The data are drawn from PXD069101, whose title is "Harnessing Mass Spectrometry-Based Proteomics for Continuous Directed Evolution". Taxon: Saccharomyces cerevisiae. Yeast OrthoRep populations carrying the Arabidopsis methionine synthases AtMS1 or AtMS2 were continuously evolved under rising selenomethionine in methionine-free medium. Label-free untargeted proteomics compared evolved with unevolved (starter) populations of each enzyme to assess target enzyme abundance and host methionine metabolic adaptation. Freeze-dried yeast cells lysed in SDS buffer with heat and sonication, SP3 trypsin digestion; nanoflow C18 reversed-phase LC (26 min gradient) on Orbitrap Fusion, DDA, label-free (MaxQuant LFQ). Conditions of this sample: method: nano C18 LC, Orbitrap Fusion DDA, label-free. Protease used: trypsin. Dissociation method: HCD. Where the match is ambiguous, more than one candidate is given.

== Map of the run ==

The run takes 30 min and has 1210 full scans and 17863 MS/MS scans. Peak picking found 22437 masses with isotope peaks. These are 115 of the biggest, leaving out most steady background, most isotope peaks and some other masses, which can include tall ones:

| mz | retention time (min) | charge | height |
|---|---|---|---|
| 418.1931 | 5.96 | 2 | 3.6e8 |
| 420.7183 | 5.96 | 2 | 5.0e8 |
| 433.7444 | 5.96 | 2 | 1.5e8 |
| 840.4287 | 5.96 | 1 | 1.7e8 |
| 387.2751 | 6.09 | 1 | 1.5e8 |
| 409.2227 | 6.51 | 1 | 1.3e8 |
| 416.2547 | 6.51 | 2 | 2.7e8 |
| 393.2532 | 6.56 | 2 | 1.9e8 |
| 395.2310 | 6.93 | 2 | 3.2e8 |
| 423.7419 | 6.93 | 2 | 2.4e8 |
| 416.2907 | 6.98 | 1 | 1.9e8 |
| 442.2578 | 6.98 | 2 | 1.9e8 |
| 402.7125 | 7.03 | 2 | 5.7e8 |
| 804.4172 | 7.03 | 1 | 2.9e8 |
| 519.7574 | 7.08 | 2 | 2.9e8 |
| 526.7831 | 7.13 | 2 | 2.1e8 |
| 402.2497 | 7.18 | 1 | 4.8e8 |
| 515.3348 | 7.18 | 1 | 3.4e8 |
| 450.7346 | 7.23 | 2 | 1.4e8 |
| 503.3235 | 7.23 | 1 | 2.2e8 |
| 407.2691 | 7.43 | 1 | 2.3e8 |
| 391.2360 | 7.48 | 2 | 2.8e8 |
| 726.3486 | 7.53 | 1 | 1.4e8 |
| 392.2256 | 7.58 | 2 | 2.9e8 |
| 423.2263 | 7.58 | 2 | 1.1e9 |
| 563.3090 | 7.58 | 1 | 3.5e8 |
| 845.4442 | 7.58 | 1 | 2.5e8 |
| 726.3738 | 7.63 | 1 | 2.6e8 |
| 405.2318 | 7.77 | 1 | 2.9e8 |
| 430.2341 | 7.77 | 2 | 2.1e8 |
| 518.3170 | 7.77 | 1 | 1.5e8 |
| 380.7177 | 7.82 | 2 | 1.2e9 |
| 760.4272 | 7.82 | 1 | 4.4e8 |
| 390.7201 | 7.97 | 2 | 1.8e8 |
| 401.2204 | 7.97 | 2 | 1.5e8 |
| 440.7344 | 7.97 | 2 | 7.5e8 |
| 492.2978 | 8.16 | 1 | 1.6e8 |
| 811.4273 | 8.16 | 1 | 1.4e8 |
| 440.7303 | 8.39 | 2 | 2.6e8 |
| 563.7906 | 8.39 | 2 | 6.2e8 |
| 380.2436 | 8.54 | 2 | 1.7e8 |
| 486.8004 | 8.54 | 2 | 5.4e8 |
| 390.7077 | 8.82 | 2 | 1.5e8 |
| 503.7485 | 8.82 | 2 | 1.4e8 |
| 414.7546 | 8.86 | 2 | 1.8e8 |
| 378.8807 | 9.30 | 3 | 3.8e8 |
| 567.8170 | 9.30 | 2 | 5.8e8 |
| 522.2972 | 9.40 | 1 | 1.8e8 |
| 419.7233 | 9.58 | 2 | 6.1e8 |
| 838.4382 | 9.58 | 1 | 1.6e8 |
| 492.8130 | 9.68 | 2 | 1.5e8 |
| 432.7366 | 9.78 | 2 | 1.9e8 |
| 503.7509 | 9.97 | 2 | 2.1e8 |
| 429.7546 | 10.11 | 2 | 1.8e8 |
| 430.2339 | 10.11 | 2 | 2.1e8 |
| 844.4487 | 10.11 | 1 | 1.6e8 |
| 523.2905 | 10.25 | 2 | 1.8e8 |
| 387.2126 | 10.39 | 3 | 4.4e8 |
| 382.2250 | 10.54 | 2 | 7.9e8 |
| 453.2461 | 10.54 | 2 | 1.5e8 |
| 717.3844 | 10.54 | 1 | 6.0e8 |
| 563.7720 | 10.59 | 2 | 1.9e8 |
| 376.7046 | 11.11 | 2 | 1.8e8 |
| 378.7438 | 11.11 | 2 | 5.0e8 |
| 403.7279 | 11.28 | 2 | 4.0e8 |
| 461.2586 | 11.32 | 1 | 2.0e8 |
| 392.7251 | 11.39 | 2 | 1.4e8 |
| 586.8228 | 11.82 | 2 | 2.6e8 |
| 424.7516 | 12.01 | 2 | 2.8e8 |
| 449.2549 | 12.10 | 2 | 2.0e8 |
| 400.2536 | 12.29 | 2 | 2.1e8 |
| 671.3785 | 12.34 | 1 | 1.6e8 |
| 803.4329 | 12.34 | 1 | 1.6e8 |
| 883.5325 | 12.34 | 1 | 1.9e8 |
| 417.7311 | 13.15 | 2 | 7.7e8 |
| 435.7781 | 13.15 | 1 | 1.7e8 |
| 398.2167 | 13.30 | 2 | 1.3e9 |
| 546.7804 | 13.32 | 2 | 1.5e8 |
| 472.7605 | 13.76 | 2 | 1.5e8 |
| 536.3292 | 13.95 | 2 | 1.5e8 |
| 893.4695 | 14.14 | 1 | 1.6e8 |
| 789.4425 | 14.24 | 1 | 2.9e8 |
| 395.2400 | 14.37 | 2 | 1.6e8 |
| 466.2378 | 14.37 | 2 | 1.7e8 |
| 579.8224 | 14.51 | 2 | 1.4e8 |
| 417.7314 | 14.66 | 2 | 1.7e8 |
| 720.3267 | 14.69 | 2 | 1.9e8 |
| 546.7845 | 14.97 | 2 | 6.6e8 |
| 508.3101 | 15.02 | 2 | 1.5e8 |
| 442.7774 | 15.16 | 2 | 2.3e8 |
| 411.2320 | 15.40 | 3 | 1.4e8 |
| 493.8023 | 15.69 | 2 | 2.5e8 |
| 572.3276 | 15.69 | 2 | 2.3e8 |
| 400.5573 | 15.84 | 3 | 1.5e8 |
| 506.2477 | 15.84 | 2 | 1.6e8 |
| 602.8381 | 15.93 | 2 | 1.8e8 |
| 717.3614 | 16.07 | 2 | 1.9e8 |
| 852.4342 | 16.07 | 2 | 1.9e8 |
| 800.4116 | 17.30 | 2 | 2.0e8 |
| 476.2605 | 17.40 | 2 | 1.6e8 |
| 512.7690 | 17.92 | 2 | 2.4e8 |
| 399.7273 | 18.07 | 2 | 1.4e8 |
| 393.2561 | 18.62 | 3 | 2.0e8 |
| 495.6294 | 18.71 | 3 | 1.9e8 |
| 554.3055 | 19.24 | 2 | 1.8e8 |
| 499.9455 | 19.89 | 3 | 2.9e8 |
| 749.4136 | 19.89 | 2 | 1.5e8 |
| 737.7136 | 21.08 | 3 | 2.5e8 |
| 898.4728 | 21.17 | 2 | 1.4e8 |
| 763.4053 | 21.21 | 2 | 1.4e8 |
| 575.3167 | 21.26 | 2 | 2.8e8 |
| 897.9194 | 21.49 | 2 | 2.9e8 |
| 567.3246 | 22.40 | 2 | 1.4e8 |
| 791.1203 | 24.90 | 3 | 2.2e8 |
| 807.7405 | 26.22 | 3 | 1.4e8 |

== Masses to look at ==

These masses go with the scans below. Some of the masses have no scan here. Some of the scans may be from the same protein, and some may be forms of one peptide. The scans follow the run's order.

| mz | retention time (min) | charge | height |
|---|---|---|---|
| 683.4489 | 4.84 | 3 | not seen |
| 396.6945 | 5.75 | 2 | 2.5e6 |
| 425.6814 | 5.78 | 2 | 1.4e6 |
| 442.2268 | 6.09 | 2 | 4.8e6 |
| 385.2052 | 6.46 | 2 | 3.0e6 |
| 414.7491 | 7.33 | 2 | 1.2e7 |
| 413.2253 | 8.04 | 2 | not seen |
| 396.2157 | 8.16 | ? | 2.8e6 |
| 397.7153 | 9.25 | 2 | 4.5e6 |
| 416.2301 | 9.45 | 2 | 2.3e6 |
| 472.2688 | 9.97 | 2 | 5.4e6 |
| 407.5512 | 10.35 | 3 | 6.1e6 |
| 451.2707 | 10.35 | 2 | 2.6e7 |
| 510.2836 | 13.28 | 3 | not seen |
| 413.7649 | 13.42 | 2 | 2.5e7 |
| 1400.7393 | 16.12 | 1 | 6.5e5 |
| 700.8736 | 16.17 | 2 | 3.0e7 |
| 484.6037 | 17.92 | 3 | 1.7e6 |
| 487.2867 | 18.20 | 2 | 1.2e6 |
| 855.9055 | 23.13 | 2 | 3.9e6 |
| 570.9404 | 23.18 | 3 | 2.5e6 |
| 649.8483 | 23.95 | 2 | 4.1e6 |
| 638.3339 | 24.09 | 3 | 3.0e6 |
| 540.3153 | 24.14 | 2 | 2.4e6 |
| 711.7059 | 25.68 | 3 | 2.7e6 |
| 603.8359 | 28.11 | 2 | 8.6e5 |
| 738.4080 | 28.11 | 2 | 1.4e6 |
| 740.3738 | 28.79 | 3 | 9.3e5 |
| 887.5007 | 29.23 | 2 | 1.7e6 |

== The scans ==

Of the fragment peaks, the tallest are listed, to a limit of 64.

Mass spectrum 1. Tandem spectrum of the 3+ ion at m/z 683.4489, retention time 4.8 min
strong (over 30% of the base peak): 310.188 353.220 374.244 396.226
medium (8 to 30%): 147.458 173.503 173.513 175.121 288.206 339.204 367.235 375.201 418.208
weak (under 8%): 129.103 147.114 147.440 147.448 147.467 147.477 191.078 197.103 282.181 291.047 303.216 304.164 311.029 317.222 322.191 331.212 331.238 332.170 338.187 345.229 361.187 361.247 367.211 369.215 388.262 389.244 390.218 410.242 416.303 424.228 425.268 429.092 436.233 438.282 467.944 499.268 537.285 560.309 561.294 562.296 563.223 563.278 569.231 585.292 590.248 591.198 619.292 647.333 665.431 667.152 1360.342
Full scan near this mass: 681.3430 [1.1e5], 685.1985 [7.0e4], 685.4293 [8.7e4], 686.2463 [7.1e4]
Likeliest peptide: unknown

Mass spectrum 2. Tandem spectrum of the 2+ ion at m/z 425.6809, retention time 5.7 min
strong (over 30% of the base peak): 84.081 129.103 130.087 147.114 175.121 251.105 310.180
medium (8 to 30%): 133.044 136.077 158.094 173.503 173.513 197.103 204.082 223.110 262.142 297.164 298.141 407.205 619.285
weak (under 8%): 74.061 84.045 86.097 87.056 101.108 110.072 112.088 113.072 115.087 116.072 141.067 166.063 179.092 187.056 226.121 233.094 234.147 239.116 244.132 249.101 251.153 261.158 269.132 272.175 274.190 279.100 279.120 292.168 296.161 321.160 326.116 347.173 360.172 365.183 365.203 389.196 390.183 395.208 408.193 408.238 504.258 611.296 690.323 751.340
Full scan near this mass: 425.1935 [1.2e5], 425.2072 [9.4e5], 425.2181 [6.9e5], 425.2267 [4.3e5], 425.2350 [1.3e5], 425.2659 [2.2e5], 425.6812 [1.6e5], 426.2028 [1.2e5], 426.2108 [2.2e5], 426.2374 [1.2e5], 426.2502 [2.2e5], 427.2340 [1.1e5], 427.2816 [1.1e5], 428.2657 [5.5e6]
Likeliest peptide: C[Carbamidomethyl]ADNSGAR
Conf.: highly likely
Peak assignments: 175.121 is y1, 204.082 is a2, 619.285 is y6, 158.094 is y1-NH3, 133.044 is a1, 504.258 is y5, 690.323 is y7, 112.088 is R-NH3 immonium, 87.056 is N immonium

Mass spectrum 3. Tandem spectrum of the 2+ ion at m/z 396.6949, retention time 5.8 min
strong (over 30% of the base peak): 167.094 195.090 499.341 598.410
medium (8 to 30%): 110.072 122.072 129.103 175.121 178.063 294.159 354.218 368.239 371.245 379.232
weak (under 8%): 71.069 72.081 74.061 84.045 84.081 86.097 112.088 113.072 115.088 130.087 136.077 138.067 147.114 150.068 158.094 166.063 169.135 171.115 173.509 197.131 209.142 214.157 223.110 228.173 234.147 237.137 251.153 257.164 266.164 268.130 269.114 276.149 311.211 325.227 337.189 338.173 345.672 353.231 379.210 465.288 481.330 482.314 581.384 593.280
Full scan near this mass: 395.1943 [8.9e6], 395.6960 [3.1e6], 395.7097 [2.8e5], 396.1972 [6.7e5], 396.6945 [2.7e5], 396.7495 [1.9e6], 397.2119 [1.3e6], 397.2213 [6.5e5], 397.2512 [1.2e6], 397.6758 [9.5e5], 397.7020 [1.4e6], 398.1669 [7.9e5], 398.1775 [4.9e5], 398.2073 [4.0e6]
Likeliest peptide: unknown

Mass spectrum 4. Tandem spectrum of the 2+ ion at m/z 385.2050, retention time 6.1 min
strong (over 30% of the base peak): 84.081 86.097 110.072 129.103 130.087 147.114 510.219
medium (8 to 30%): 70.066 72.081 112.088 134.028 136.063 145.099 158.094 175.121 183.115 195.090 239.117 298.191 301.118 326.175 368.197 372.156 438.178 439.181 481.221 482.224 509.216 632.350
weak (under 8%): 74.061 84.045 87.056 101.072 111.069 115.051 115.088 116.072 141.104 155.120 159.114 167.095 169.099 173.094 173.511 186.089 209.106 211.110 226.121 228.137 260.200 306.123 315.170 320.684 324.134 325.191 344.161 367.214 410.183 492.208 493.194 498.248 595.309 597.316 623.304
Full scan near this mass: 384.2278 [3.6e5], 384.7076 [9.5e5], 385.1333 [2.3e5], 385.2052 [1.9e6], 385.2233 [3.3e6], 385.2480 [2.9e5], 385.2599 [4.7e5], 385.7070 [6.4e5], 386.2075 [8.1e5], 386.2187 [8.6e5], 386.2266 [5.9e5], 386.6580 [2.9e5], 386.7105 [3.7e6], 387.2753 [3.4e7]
Likeliest peptide: none found

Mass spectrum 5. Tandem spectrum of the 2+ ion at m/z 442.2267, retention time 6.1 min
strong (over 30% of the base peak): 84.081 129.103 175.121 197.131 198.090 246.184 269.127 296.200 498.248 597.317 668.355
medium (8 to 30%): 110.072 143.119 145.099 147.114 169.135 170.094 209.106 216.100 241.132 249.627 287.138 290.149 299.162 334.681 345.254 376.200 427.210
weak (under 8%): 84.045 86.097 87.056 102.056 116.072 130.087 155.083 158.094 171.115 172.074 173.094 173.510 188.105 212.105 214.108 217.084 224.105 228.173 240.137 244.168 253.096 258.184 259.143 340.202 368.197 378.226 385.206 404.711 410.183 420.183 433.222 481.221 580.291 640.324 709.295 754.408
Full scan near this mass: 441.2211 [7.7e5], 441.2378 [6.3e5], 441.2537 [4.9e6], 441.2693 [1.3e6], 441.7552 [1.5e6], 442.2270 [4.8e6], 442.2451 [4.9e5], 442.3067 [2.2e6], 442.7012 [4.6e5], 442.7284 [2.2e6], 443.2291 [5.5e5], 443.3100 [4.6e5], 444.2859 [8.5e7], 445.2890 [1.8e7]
Likeliest peptide: GGTAVAHDR
Conf.: almost certain
Peak assignments: 498.248 is y4, 597.317 is y5, 175.121 is y1, 668.355 is y6, 269.127 is b4-H2O, 198.090 is b3-H2O, 427.210 is y3, 216.100 is b3, 287.138 is b4, 299.162 is y5++, 110.072 is H immonium, 334.681 is y6++, 209.106 is int. AH, 290.149 is y2, 376.200 is y7-H2O++, 143.119 is int. AV-CO, 249.627 is y4++, 145.099 is int. TA-CO, 173.094 is int. TA, 410.183 is y3-NH3, 481.221 is y4-NH3, 188.105 is a3, 158.094 is y1-NH3, 433.222 is precursor-H2O++, 259.143 is a4, 171.115 is int. AV, 368.197 is b5-H2O, 87.056 is a2, 404.711 is y8-H2O++, 155.083 is int. TA-H2O, 385.206 is y7++, 253.096 is int. HD, 580.291 is y5-NH3

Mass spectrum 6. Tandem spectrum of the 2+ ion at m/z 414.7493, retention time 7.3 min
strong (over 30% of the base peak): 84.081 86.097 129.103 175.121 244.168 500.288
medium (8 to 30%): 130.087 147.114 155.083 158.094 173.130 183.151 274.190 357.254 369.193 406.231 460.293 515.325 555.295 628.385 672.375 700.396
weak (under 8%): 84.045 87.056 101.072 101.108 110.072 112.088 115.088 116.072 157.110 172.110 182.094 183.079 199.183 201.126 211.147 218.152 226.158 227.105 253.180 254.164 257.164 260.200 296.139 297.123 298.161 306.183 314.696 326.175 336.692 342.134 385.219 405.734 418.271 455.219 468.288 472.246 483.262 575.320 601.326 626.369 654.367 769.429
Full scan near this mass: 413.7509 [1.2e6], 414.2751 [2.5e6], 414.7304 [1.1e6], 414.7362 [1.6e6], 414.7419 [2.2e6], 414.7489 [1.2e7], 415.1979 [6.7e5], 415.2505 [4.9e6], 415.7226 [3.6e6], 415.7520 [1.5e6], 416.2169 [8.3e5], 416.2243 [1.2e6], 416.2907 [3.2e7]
Likeliest peptide: KVDEPIK
Conf.: almost certain
Peak assignments: 129.103 is y1-H2O, 84.081 is K-NH3 immonium, 86.097 is L/I immonium, 147.114 is y1, 130.087 is y1-NH3, 357.254 is y3, 700.396 is y6, 601.326 is y5, 84.045 is E-H2O immonium, 455.219 is b4-NH3, 472.246 is b4, 342.134 is int. DEP, 211.147 is b2-NH3, 101.108 is a1, 468.288 is y4-H2O, 326.175 is b3-NH3, 260.200 is y2

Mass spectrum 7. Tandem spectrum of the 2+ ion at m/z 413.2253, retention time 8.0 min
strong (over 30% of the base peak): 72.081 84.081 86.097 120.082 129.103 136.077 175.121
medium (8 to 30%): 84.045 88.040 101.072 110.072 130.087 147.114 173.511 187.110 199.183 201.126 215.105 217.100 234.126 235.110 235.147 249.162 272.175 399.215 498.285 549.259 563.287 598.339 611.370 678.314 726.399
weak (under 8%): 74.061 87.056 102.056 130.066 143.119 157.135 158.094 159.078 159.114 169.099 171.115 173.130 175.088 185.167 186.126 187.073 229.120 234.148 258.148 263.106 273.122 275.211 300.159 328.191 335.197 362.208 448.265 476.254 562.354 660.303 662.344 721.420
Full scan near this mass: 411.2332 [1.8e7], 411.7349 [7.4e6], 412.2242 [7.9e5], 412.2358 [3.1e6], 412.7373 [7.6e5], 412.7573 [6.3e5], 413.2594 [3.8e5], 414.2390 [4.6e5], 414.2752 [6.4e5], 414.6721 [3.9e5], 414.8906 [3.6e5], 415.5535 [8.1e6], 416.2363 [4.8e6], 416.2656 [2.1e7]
Likeliest peptide: YVVETSK
Conf.: highly likely
Peak assignments: 136.077 is Y immonium, 72.081 is V immonium, 129.103 is y1-H2O, 84.081 is K-NH3 immonium, 147.114 is y1, 235.147 is a2, 130.087 is y1-NH3, 84.045 is E-H2O immonium, 102.056 is E immonium, 335.197 is y3, 362.208 is b3, 74.061 is T immonium, 234.148 is y2

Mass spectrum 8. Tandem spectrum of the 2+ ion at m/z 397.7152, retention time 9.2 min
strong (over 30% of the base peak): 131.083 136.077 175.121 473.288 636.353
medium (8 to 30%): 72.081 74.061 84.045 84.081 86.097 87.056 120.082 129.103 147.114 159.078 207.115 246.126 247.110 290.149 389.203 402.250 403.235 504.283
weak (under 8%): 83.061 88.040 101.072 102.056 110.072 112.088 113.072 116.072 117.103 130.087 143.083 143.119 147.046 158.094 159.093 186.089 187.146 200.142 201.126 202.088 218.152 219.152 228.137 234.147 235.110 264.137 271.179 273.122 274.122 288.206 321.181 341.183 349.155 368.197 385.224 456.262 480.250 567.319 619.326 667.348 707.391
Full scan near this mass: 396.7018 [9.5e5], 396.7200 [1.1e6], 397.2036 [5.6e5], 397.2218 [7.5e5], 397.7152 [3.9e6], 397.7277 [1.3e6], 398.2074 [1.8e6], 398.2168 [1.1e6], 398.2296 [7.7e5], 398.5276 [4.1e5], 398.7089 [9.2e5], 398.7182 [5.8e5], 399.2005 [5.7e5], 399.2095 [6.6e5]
Likeliest peptide: SAYANLR
Conf.: almost certain
Peak assignments: 136.077 is Y immonium, 131.083 is a2, 473.288 is y4, 636.353 is y5, 175.121 is y1, 86.097 is L/I immonium, 402.250 is y3, 159.078 is b2, 207.115 is int. AY-CO, 87.056 is N immonium, 389.203 is precursor-NH3++, 235.110 is int. AY, 158.094 is y1-NH3, 349.155 is int. YAN, 385.224 is y3-NH3, 271.179 is y2-NH3, 707.391 is y6, 288.206 is y2, 228.137 is int. NL, 200.142 is int. NL-CO, 456.262 is y4-NH3, 186.089 is int. AN, 619.326 is y5-NH3, 112.088 is R-NH3 immonium

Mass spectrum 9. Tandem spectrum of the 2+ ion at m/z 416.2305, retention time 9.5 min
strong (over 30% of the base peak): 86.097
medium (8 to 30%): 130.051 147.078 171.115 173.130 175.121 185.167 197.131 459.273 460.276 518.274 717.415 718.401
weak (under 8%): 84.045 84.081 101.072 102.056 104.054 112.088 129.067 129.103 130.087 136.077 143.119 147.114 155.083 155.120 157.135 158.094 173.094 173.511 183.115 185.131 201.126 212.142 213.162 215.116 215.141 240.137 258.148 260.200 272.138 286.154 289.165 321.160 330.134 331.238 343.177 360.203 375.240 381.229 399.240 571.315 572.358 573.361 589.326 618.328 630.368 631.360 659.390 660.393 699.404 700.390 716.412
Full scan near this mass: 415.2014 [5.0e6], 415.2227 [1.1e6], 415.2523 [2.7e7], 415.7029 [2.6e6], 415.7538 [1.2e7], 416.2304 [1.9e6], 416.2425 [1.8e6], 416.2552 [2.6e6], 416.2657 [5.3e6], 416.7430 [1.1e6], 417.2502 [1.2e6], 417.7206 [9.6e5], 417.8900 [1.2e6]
Likeliest peptide: EIEEAIK
Conf.: highly likely
Peak assignments: 86.097 is L/I immonium, 147.114 is y1, 84.045 is E-H2O immonium, 129.103 is y1-H2O, 102.056 is a1, 84.081 is K-NH3 immonium, 215.141 is a2, 130.087 is y1-NH3, 589.326 is y5, 260.200 is y2, 330.134 is int. EEA, 331.238 is y3, 571.315 is y5-H2O

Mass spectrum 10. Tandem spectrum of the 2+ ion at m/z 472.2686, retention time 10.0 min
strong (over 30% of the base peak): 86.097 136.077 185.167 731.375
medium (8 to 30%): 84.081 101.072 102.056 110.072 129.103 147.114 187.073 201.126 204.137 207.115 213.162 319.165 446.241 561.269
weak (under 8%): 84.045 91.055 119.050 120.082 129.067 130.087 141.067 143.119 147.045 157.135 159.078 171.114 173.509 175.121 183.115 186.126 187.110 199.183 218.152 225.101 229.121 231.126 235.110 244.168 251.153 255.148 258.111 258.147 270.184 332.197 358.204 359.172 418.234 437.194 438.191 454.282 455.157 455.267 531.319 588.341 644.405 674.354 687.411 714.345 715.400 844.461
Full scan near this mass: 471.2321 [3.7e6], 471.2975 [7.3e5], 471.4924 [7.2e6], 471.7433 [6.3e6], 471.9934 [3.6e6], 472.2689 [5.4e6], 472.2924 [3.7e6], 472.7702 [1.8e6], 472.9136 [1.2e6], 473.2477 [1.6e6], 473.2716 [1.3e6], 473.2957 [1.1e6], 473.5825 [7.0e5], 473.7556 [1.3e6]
Likeliest peptide: VIGIDGGNAK
Conf.: almost certain
Peak assignments: 86.097 is L/I immonium, 185.167 is a2, 731.375 is y8, 129.103 is y1-H2O, 84.081 is K-NH3 immonium, 561.269 is y6, 213.162 is b2, 446.241 is y5, 147.114 is y1, 201.126 is y2-NH3, 130.087 is y1-NH3, 270.184 is b3, 714.345 is y8-NH3, 844.461 is y9, 332.197 is y3, 674.354 is y7, 218.152 is y2

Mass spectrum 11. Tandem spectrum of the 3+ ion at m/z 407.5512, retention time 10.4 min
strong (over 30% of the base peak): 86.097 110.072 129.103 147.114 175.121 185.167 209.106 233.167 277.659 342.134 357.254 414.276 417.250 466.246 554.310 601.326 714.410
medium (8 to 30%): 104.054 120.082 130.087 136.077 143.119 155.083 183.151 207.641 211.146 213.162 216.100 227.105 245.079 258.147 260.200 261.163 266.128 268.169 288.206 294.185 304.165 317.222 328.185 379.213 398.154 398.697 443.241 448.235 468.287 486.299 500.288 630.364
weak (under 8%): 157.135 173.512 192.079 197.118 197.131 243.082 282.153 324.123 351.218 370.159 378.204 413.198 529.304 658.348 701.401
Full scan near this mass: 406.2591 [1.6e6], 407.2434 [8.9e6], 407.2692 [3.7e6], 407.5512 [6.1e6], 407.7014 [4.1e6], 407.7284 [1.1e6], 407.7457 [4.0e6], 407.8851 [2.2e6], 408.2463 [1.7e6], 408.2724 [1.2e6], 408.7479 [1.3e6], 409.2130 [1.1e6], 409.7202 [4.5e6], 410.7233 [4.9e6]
Likeliest peptide: AHGLSPEDPGLK
Conf.: almost certain
Peak assignments: 414.276 is y4, 86.097 is L/I immonium, 147.114 is y1, 110.072 is H immonium, 466.246 is b5, 129.103 is y1-H2O, 342.134 is int. PED, 209.106 is b2, 448.235 is b5-H2O, 130.087 is y1-NH3, 266.128 is b3, 260.200 is y2, 317.222 is y3, 268.169 is int. PGL, 379.213 is b4, 207.641 is y4++, 258.147 is int. GLS, 324.123 is int. PED-H2O, 351.218 is a4, 378.204 is y7++, 529.304 is y5, 658.348 is y6, 282.153 is b6++

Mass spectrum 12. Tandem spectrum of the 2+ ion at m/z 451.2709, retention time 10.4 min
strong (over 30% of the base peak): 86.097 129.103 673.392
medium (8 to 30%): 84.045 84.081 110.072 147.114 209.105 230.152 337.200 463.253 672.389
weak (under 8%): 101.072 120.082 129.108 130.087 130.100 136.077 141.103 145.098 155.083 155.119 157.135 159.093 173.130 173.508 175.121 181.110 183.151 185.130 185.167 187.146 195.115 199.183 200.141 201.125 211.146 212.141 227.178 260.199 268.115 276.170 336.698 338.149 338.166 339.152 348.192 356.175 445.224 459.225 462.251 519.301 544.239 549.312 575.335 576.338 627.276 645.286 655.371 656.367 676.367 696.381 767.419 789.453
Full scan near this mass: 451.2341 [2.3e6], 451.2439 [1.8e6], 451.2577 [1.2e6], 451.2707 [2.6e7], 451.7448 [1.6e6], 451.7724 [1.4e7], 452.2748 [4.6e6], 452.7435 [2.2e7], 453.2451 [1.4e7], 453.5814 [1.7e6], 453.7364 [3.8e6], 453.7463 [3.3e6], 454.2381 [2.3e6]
Likeliest peptide: TKPLWTR
Conf.: almost certain
Peak assignments: 86.097 is L/I immonium, 672.389 is y5, 84.081 is K-NH3 immonium, 230.152 is b2, 462.251 is y3, 175.121 is y1, 575.335 is y4, 212.141 is b2-H2O, 159.093 is W immonium, 336.698 is y5++, 445.224 is y3-NH3, 276.170 is y2

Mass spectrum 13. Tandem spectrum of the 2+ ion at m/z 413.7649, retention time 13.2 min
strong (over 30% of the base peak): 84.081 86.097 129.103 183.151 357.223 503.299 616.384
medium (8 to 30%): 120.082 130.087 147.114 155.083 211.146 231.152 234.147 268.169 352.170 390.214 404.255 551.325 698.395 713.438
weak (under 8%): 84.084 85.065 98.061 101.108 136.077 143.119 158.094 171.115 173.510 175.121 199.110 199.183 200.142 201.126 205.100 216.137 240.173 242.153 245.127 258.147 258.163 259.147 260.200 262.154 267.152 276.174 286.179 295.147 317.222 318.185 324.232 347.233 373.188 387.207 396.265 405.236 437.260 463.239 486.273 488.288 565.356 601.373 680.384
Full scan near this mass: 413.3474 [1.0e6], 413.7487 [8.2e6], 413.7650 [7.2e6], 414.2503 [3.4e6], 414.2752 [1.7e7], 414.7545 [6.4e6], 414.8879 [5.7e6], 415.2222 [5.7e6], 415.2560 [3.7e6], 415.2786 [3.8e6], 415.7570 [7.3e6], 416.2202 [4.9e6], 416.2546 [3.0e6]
Likeliest peptide: LPLIQSR
Conf.: almost certain
Peak assignments: 503.299 is y4, 86.097 is L/I immonium, 616.384 is y5, 183.151 is a2, 357.223 is y6++, 211.146 is b2, 713.438 is y6, 390.214 is y3, 175.121 is y1, 324.232 is b3, 262.154 is y2, 373.188 is y3-NH3, 242.153 is int. IQ, 158.094 is y1-NH3, 245.127 is y2-NH3, 486.273 is y4-NH3

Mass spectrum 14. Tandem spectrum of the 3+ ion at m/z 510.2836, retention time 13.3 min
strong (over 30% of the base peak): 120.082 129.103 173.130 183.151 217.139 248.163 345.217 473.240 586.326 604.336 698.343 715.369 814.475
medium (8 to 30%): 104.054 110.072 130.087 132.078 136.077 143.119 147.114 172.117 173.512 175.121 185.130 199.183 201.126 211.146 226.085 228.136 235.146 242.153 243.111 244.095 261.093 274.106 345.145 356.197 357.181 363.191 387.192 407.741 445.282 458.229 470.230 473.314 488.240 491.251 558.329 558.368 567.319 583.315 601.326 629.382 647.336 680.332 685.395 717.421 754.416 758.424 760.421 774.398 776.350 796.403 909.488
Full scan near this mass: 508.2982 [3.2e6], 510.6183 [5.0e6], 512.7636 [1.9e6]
Likeliest peptide: KEETLNPIIQDTK
Conf.: almost certain
Peak assignments: 604.336 is y5, 715.369 is b6, 586.326 is y5-H2O, 248.163 is y2, 129.103 is y1-H2O, 473.240 is y4-H2O, 698.343 is b6-NH3, 814.475 is y7, 183.151 is int. PI-CO, 601.326 is b5, 488.240 is b4, 147.114 is y1, 407.741 is y7++, 491.251 is y4, 717.421 is y6, 363.191 is y3, 387.192 is b3, 130.087 is y1-NH3, 470.230 is b4-H2O, 211.146 is int. PI, 345.145 is int. QDT, 583.315 is b5-H2O, 458.229 is int. ETLN, 357.181 is int. IQD, 228.136 is int. LN, 242.153 is int. IQ, 567.319 is int. PIIQD, 244.095 is int. QD

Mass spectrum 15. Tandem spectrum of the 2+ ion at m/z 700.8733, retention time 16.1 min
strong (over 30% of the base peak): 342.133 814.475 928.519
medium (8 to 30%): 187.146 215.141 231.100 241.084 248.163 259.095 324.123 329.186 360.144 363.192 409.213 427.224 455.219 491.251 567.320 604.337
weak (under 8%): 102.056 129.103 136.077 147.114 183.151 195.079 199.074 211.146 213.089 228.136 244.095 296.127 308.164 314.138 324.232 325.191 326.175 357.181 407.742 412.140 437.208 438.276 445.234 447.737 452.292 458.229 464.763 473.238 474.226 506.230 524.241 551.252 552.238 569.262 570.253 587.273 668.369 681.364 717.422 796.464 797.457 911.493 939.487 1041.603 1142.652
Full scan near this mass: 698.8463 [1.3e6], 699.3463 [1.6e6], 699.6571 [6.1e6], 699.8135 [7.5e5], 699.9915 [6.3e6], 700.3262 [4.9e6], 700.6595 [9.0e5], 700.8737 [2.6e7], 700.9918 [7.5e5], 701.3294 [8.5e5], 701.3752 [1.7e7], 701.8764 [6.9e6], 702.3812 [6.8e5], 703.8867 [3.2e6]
Against scan 14, the neutral mass is about 128.10 Da lighter. Shared peaks include scan 14's y1, y2, y3, y4, y5, y6, y7 and y7++. Shifted by that mass: that scan's b3 to 259.095 (b2 here), b4 to 360.144 (b3 here), b6 to 587.273 (b5 here).
Likeliest peptide: EETLNPIIQDTK
Conf.: almost certain
Peak assignments: 814.475 is y7, 342.133 is b3-H2O, 928.519 is y8, 604.337 is y5, 491.251 is y4, 360.144 is b3, 259.095 is b2, 231.100 is a2, 248.163 is y2, 187.146 is int. TL-CO, 241.084 is b2-H2O, 455.219 is b4-H2O, 567.320 is int. PIIQD, 329.186 is int. TLN, 215.141 is int. TL, 363.192 is y3, 474.226 is y4-NH3, 325.191 is int. LNP, 1041.603 is y9, 473.238 is y4-H2O, 1142.652 is y10, 228.136 is int. LN, 717.422 is y6, 407.742 is y7++, 211.146 is int. PI, 183.151 is int. PI-CO, 452.292 is int. PIIQ, 569.262 is b5-H2O, 438.276 is int. LNPI, 324.232 is int. PII, 102.056 is a1, 796.464 is y7-H2O, 357.181 is int. IQD, 147.114 is y1, 668.369 is int. PIIQDT, 244.095 is int. QD, 129.103 is y1-H2O, 911.493 is y8-NH3, 458.229 is int. ETLN, 587.273 is b5, 464.763 is y8++

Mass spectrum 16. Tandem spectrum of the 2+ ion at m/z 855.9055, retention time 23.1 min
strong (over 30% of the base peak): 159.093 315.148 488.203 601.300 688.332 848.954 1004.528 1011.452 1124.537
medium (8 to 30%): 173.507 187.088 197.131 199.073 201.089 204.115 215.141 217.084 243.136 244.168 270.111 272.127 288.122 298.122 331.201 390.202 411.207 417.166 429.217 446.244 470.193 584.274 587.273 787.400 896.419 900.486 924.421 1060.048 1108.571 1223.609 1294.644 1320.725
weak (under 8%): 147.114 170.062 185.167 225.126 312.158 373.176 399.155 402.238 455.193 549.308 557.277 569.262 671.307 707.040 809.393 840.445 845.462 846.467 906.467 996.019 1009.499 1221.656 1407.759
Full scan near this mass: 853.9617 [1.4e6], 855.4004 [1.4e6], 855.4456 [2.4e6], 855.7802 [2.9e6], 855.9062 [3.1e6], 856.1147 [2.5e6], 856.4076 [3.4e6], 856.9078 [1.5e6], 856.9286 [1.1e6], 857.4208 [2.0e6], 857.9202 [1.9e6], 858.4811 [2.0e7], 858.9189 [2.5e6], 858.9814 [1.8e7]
Likeliest peptide: DTAEAVISDEMFASPK
Conf.: almost certain
Peak assignments: 1124.537 is y10, 1011.452 is y9, 488.203 is b5, 1223.609 is y11, 270.111 is b3-H2O, 587.273 is b6, 331.201 is y3, 272.127 is int. AEA, 417.166 is b4, 1294.644 is y12, 199.073 is b2-H2O, 244.168 is y2, 470.193 is b5-H2O, 924.421 is y8, 217.084 is b2, 288.122 is b3, 569.262 is b6-H2O, 549.308 is y5, 373.176 is int. TAEA, 147.114 is y1, 399.155 is b4-H2O, 402.238 is y4, 809.393 is y7

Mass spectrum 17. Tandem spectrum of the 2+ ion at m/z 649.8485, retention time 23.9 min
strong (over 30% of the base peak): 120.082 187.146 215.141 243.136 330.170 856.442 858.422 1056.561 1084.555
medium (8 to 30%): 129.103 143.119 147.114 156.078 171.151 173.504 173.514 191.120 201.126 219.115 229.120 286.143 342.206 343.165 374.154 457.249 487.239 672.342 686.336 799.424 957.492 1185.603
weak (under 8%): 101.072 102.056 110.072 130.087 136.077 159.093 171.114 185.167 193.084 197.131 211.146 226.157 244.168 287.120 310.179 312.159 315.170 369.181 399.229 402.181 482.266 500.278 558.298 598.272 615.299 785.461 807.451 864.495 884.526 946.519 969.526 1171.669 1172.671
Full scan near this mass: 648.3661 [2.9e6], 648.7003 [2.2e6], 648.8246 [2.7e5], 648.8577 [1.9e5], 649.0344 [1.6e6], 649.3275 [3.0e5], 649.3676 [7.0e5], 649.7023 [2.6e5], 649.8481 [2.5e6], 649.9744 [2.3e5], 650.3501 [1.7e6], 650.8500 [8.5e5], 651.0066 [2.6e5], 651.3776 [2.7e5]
Likeliest peptide: IEVVWNTFYK
Conf.: almost certain
Peak assignments: 243.136 is b2, 215.141 is a2, 858.422 is y6, 1056.561 is y8, 120.082 is F immonium, 957.492 is y7, 342.206 is b3, 672.342 is y5, 129.103 is y1-H2O, 1185.603 is y9, 457.249 is y3, 147.114 is y1, 310.179 is y2, 136.077 is Y immonium, 558.298 is y4, 159.093 is W immonium, 402.181 is int. WNT, 130.087 is y1-NH3, 102.056 is E immonium

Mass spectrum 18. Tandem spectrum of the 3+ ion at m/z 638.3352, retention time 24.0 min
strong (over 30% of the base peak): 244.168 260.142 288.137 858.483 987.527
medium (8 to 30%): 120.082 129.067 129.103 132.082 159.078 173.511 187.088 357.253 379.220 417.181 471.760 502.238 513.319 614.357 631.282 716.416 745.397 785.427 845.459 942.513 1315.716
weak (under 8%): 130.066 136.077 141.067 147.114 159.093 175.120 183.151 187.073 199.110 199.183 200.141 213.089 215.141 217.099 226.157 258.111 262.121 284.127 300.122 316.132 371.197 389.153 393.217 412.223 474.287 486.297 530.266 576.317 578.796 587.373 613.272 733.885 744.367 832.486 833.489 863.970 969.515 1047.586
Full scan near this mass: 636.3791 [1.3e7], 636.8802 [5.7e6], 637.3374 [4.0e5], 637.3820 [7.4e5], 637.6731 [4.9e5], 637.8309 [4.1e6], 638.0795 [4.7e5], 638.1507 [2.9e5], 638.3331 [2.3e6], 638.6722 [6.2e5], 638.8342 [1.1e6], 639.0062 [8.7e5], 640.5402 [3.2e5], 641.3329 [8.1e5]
Likeliest peptide: GEPDAKPYLPEEILWR
Conf.: almost certain
Peak assignments: 942.513 is y7, 471.760 is y7++, 1315.716 is y10, 159.078 is a2, 716.416 is y5, 845.459 is y6, 159.093 is W immonium, 284.127 is b3, 187.073 is b2, 175.120 is y1, 136.077 is Y immonium, 587.373 is y4, 474.287 is y3, 863.970 is y14++, 576.317 is y14+++

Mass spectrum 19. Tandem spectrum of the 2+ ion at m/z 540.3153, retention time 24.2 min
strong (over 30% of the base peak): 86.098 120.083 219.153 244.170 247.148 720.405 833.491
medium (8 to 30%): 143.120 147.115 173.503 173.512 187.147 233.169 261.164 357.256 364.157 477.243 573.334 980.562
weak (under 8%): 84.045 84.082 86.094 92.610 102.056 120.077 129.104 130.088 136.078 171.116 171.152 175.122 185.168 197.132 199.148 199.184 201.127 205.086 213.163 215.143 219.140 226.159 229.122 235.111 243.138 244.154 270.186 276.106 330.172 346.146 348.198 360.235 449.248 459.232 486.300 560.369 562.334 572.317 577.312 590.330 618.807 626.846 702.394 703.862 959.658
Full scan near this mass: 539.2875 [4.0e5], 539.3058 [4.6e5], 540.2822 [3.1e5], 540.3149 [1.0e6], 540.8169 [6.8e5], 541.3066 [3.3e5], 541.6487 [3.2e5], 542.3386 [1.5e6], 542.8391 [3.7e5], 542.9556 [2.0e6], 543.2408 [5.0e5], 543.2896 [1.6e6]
Likeliest peptide: VFIFSELPK
Conf.: almost certain
Peak assignments: 219.153 is a2, 120.083 is F immonium, 833.491 is y7, 86.098 is L/I immonium, 247.148 is b2, 720.405 is y6, 244.170 is y2, 573.334 is y5, 233.169 is int. FI-CO, 477.243 is int. IFSE, 980.562 is y8, 357.256 is y3, 261.164 is int. FI, 147.115 is y1, 364.157 is int. FSE, 129.104 is y1-H2O, 226.159 is y2-H2O, 346.146 is int. FSE-H2O, 84.082 is K-NH3 immonium, 330.172 is int. SEL, 130.088 is y1-NH3, 215.143 is int. EL-CO, 486.300 is y4, 360.235 is b3, 84.045 is E-H2O immonium, 102.056 is E immonium, 235.111 is int. FS, 348.198 is int. IFS, 243.138 is int. EL, 702.394 is y6-H2O

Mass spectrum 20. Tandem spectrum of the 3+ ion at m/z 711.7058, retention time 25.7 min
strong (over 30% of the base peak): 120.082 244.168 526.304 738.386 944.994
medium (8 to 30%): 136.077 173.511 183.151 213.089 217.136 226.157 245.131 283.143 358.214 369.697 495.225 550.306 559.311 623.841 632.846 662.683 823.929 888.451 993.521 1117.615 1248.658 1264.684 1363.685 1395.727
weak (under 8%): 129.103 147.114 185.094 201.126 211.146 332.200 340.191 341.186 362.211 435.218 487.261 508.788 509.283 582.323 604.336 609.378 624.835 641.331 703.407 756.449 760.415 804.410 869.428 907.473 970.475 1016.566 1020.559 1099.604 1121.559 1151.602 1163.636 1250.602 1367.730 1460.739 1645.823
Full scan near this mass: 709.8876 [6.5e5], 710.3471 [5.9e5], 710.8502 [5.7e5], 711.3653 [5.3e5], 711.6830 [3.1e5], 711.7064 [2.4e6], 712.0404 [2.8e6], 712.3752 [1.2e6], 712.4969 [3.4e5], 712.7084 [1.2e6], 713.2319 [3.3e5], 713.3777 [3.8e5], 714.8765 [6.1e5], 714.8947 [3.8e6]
Likeliest peptide: FPLEIRPFYTMPDPANPK
Conf.: highly likely
Next best: FPLEIRPYFTMPDPANPK - less likely
These differ by one swap of neighbours.
Peak assignments, taking the likeliest candidate: 526.304 is y5, 738.386 is y7, 944.994 is y16++, 120.082 is F immonium, 244.168 is y2, 888.451 is b15++, 217.136 is a2, 369.697 is y7++, 245.131 is b2, 283.143 is int. PAN, 993.521 is y17++, 183.151 is int. PL-CO, 358.214 is b3, 823.929 is y14++, 632.846 is b10++, 213.089 is int. PD, 662.683 is y17+++, 1264.684 is b10, 495.225 is int. PDPAN, 1395.727 is b11, 623.841 is b10-H2O++, 136.077 is Y immonium, 226.157 is y2-H2O, 211.146 is int. PL, 869.428 is y8, 641.331 is y6, 147.114 is y1, 341.186 is y3-NH3, 129.103 is y1-H2O, 970.475 is y9, 487.261 is b4, 1163.636 is b9, 756.449 is b6, 804.410 is b13++, 582.323 is b9++, 340.191 is int. PLE, 185.094 is int. PD-CO, 435.218 is y8++, 1367.730 is a11, 609.378 is int. PLEIR

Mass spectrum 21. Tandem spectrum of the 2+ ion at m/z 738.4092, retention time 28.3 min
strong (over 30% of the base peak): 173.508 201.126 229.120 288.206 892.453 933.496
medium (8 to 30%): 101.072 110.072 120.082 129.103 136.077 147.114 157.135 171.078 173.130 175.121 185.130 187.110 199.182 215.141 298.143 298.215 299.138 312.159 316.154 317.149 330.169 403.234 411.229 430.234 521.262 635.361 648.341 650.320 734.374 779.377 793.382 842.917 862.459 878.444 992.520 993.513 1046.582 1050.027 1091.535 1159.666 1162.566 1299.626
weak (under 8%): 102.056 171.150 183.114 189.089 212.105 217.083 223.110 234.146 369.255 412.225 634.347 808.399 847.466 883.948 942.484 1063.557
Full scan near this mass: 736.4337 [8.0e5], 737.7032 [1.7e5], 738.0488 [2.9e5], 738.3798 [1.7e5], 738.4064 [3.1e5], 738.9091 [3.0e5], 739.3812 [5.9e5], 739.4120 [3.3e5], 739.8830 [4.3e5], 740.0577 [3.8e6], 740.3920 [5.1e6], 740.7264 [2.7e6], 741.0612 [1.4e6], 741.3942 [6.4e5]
Likeliest peptide: STQLLADIISEASK
Conf.: almost certain
Peak assignments: 933.496 is y9, 1046.582 is y10, 312.159 is int. ISE-H2O, 101.072 is Q immonium, 317.149 is b3, 330.169 is int. ISE, 862.459 is y8, 147.114 is y1, 299.138 is b3-H2O, 430.234 is b4, 1159.666 is y11, 129.103 is y1-H2O, 635.361 is y12-H2O++, 521.262 is y5, 298.215 is int. LLA, 171.078 is b2-H2O, 412.225 is b4-H2O, 102.056 is E immonium, 234.146 is y2, 634.347 is y6, 189.089 is b2

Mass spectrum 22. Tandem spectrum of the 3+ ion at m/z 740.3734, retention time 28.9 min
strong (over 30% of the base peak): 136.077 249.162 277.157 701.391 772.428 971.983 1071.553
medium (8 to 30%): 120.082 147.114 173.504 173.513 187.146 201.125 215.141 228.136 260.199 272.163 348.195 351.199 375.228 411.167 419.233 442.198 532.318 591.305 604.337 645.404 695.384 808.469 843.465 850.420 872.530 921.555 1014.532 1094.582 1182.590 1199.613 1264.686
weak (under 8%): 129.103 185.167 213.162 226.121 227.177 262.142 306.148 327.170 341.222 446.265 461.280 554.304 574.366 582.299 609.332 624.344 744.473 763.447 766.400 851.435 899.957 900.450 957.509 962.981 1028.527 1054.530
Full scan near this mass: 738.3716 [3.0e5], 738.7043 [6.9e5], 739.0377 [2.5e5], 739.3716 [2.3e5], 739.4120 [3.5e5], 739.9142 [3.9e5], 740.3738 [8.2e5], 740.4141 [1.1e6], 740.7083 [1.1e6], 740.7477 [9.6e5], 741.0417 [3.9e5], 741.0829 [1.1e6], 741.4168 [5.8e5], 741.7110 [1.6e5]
Likeliest peptide: YLGSVSENFQDKLESFLDK
Conf.: almost certain
Peak assignments: 249.162 is a2, 136.077 is Y immonium, 971.983 is y17++, 277.157 is b2, 1094.582 is y9, 348.195 is int. SFL, 850.420 is y14++, 120.082 is F immonium, 147.114 is y1, 375.228 is y3, 129.103 is y1-H2O, 262.142 is y2, 1028.527 is y18++, 609.332 is y5, 962.981 is y17-H2O++, 899.957 is y15++

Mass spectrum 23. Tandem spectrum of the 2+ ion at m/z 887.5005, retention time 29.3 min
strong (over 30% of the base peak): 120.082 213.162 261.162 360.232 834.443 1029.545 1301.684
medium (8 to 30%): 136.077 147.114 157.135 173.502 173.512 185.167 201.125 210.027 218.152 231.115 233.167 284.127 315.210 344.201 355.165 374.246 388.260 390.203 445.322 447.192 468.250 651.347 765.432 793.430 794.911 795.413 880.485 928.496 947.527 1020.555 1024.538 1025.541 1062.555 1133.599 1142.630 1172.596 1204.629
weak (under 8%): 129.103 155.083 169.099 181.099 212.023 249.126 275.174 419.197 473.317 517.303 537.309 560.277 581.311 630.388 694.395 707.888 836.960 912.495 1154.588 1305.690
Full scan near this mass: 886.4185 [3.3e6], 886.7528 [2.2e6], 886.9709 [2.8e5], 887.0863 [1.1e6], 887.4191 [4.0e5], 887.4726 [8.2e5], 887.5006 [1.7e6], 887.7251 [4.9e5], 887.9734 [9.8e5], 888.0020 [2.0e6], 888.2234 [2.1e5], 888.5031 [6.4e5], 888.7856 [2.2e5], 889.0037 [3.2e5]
Likeliest peptide: LVFLPAADIPTFVGEGK
Conf.: almost certain
Peak assignments: 1301.684 is y13, 360.232 is b3, 213.162 is b2, 834.443 is y8, 120.082 is F immonium, 261.162 is int. FL, 233.167 is int. FL-CO, 185.167 is a2, 651.347 is y13++, 355.165 is int. PAAD, 468.250 is int. PAADI, 947.527 is y9, 1062.555 is y10, 231.115 is int. TF-H2O, 1133.599 is y11, 390.203 is y4, 445.322 is a4, 1204.629 is y12, 147.114 is y1, 129.103 is y1-H2O, 473.317 is b4, 249.126 is int. TF, 169.099 is int. PA, 707.888 is y14++

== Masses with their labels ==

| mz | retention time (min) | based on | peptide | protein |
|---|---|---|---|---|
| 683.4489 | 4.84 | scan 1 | unlabelled | - |
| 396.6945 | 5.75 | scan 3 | unlabelled | - |
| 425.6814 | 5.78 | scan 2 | C[Carbamidomethyl]ADNSGAR | RPL23A |
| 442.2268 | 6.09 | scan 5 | GGTAVAHDR | PFK1 |
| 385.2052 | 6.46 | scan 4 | unlabelled | - |
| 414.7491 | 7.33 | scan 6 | KVDEPIK | DPS1 |
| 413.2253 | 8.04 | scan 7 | YVVETSK | ADH5 |
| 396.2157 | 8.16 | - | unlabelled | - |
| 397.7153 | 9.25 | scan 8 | SAYANLR | TMT1 |
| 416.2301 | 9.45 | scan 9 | EIEEAIK | RVS161 |
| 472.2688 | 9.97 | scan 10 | VIGIDGGNAK | ADH5 |
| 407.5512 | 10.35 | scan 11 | AHGLSPEDPGLK | DPS1 |
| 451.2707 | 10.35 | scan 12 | TKPLWTR | HSC82 (or a close relative) |
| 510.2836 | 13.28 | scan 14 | KEETLNPIIQDTK | IPP1 |
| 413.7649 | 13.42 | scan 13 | LPLIQSR | DPS1 |
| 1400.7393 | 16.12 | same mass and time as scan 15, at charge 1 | EETLNPIIQDTK | IPP1 |
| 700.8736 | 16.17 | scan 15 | EETLNPIIQDTK | IPP1 |
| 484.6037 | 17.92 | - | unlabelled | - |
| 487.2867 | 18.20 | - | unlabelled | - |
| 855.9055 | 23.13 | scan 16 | DTAEAVISDEMFASPK | ASN1 |
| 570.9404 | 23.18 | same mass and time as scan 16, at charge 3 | DTAEAVISDEMFASPK | ASN1 |
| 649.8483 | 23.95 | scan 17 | IEVVWNTFYK | TMT1 |
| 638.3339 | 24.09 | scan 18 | GEPDAKPYLPEEILWR | ASN1 |
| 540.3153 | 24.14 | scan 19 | VFIFSELPK | DPS1 |
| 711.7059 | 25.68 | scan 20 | FPLEIRPFYTMPDPANPK | DPS1 |
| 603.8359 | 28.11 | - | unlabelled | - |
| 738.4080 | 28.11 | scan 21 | STQLLADIISEASK | PFK1 |
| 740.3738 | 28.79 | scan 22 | YLGSVSENFQDKLESFLDK | RPA190 |
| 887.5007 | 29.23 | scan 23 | LVFLPAADIPTFVGEGK | HIS1 |

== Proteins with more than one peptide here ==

- Scans 5 and 21: 2 peptides of ATP-dependent 6-phosphofructokinase subunit alpha (PFK1, P16861). These scans cover residues 492-500 and 834-847 of its 987 residues.
- Scans 6, 11, 13, 19 and 20: 5 peptides of Aspartate--tRNA ligase, cytoplasmic (DPS1, P04802). These scans cover residues 78-84, 174-180, 363-371, 448-465 and 498-509 of its 557 residues.
- Scans 7 and 10: 2 peptides of Alcohol dehydrogenase 5 (ADH5, P38113). These scans cover residues 201-210 and 345-351 of its 351 residues.
- Scans 8 and 17: 2 peptides of Trans-aconitate 3-methyltransferase (TMT1, P32643). These scans cover residues 134-140 and 285-294 of its 299 residues.
- Scans 14 and 15: 2 peptides of Inorganic pyrophosphatase (IPP1, P00817). These scans cover residues 62-74 of its 287 residues.
- Scans 16 and 18: 2 peptides of Asparagine synthetase [glutamine-hydrolyzing] 1 (ASN1, P49089). These scans cover residues 462-477 and 496-511 of its 572 residues.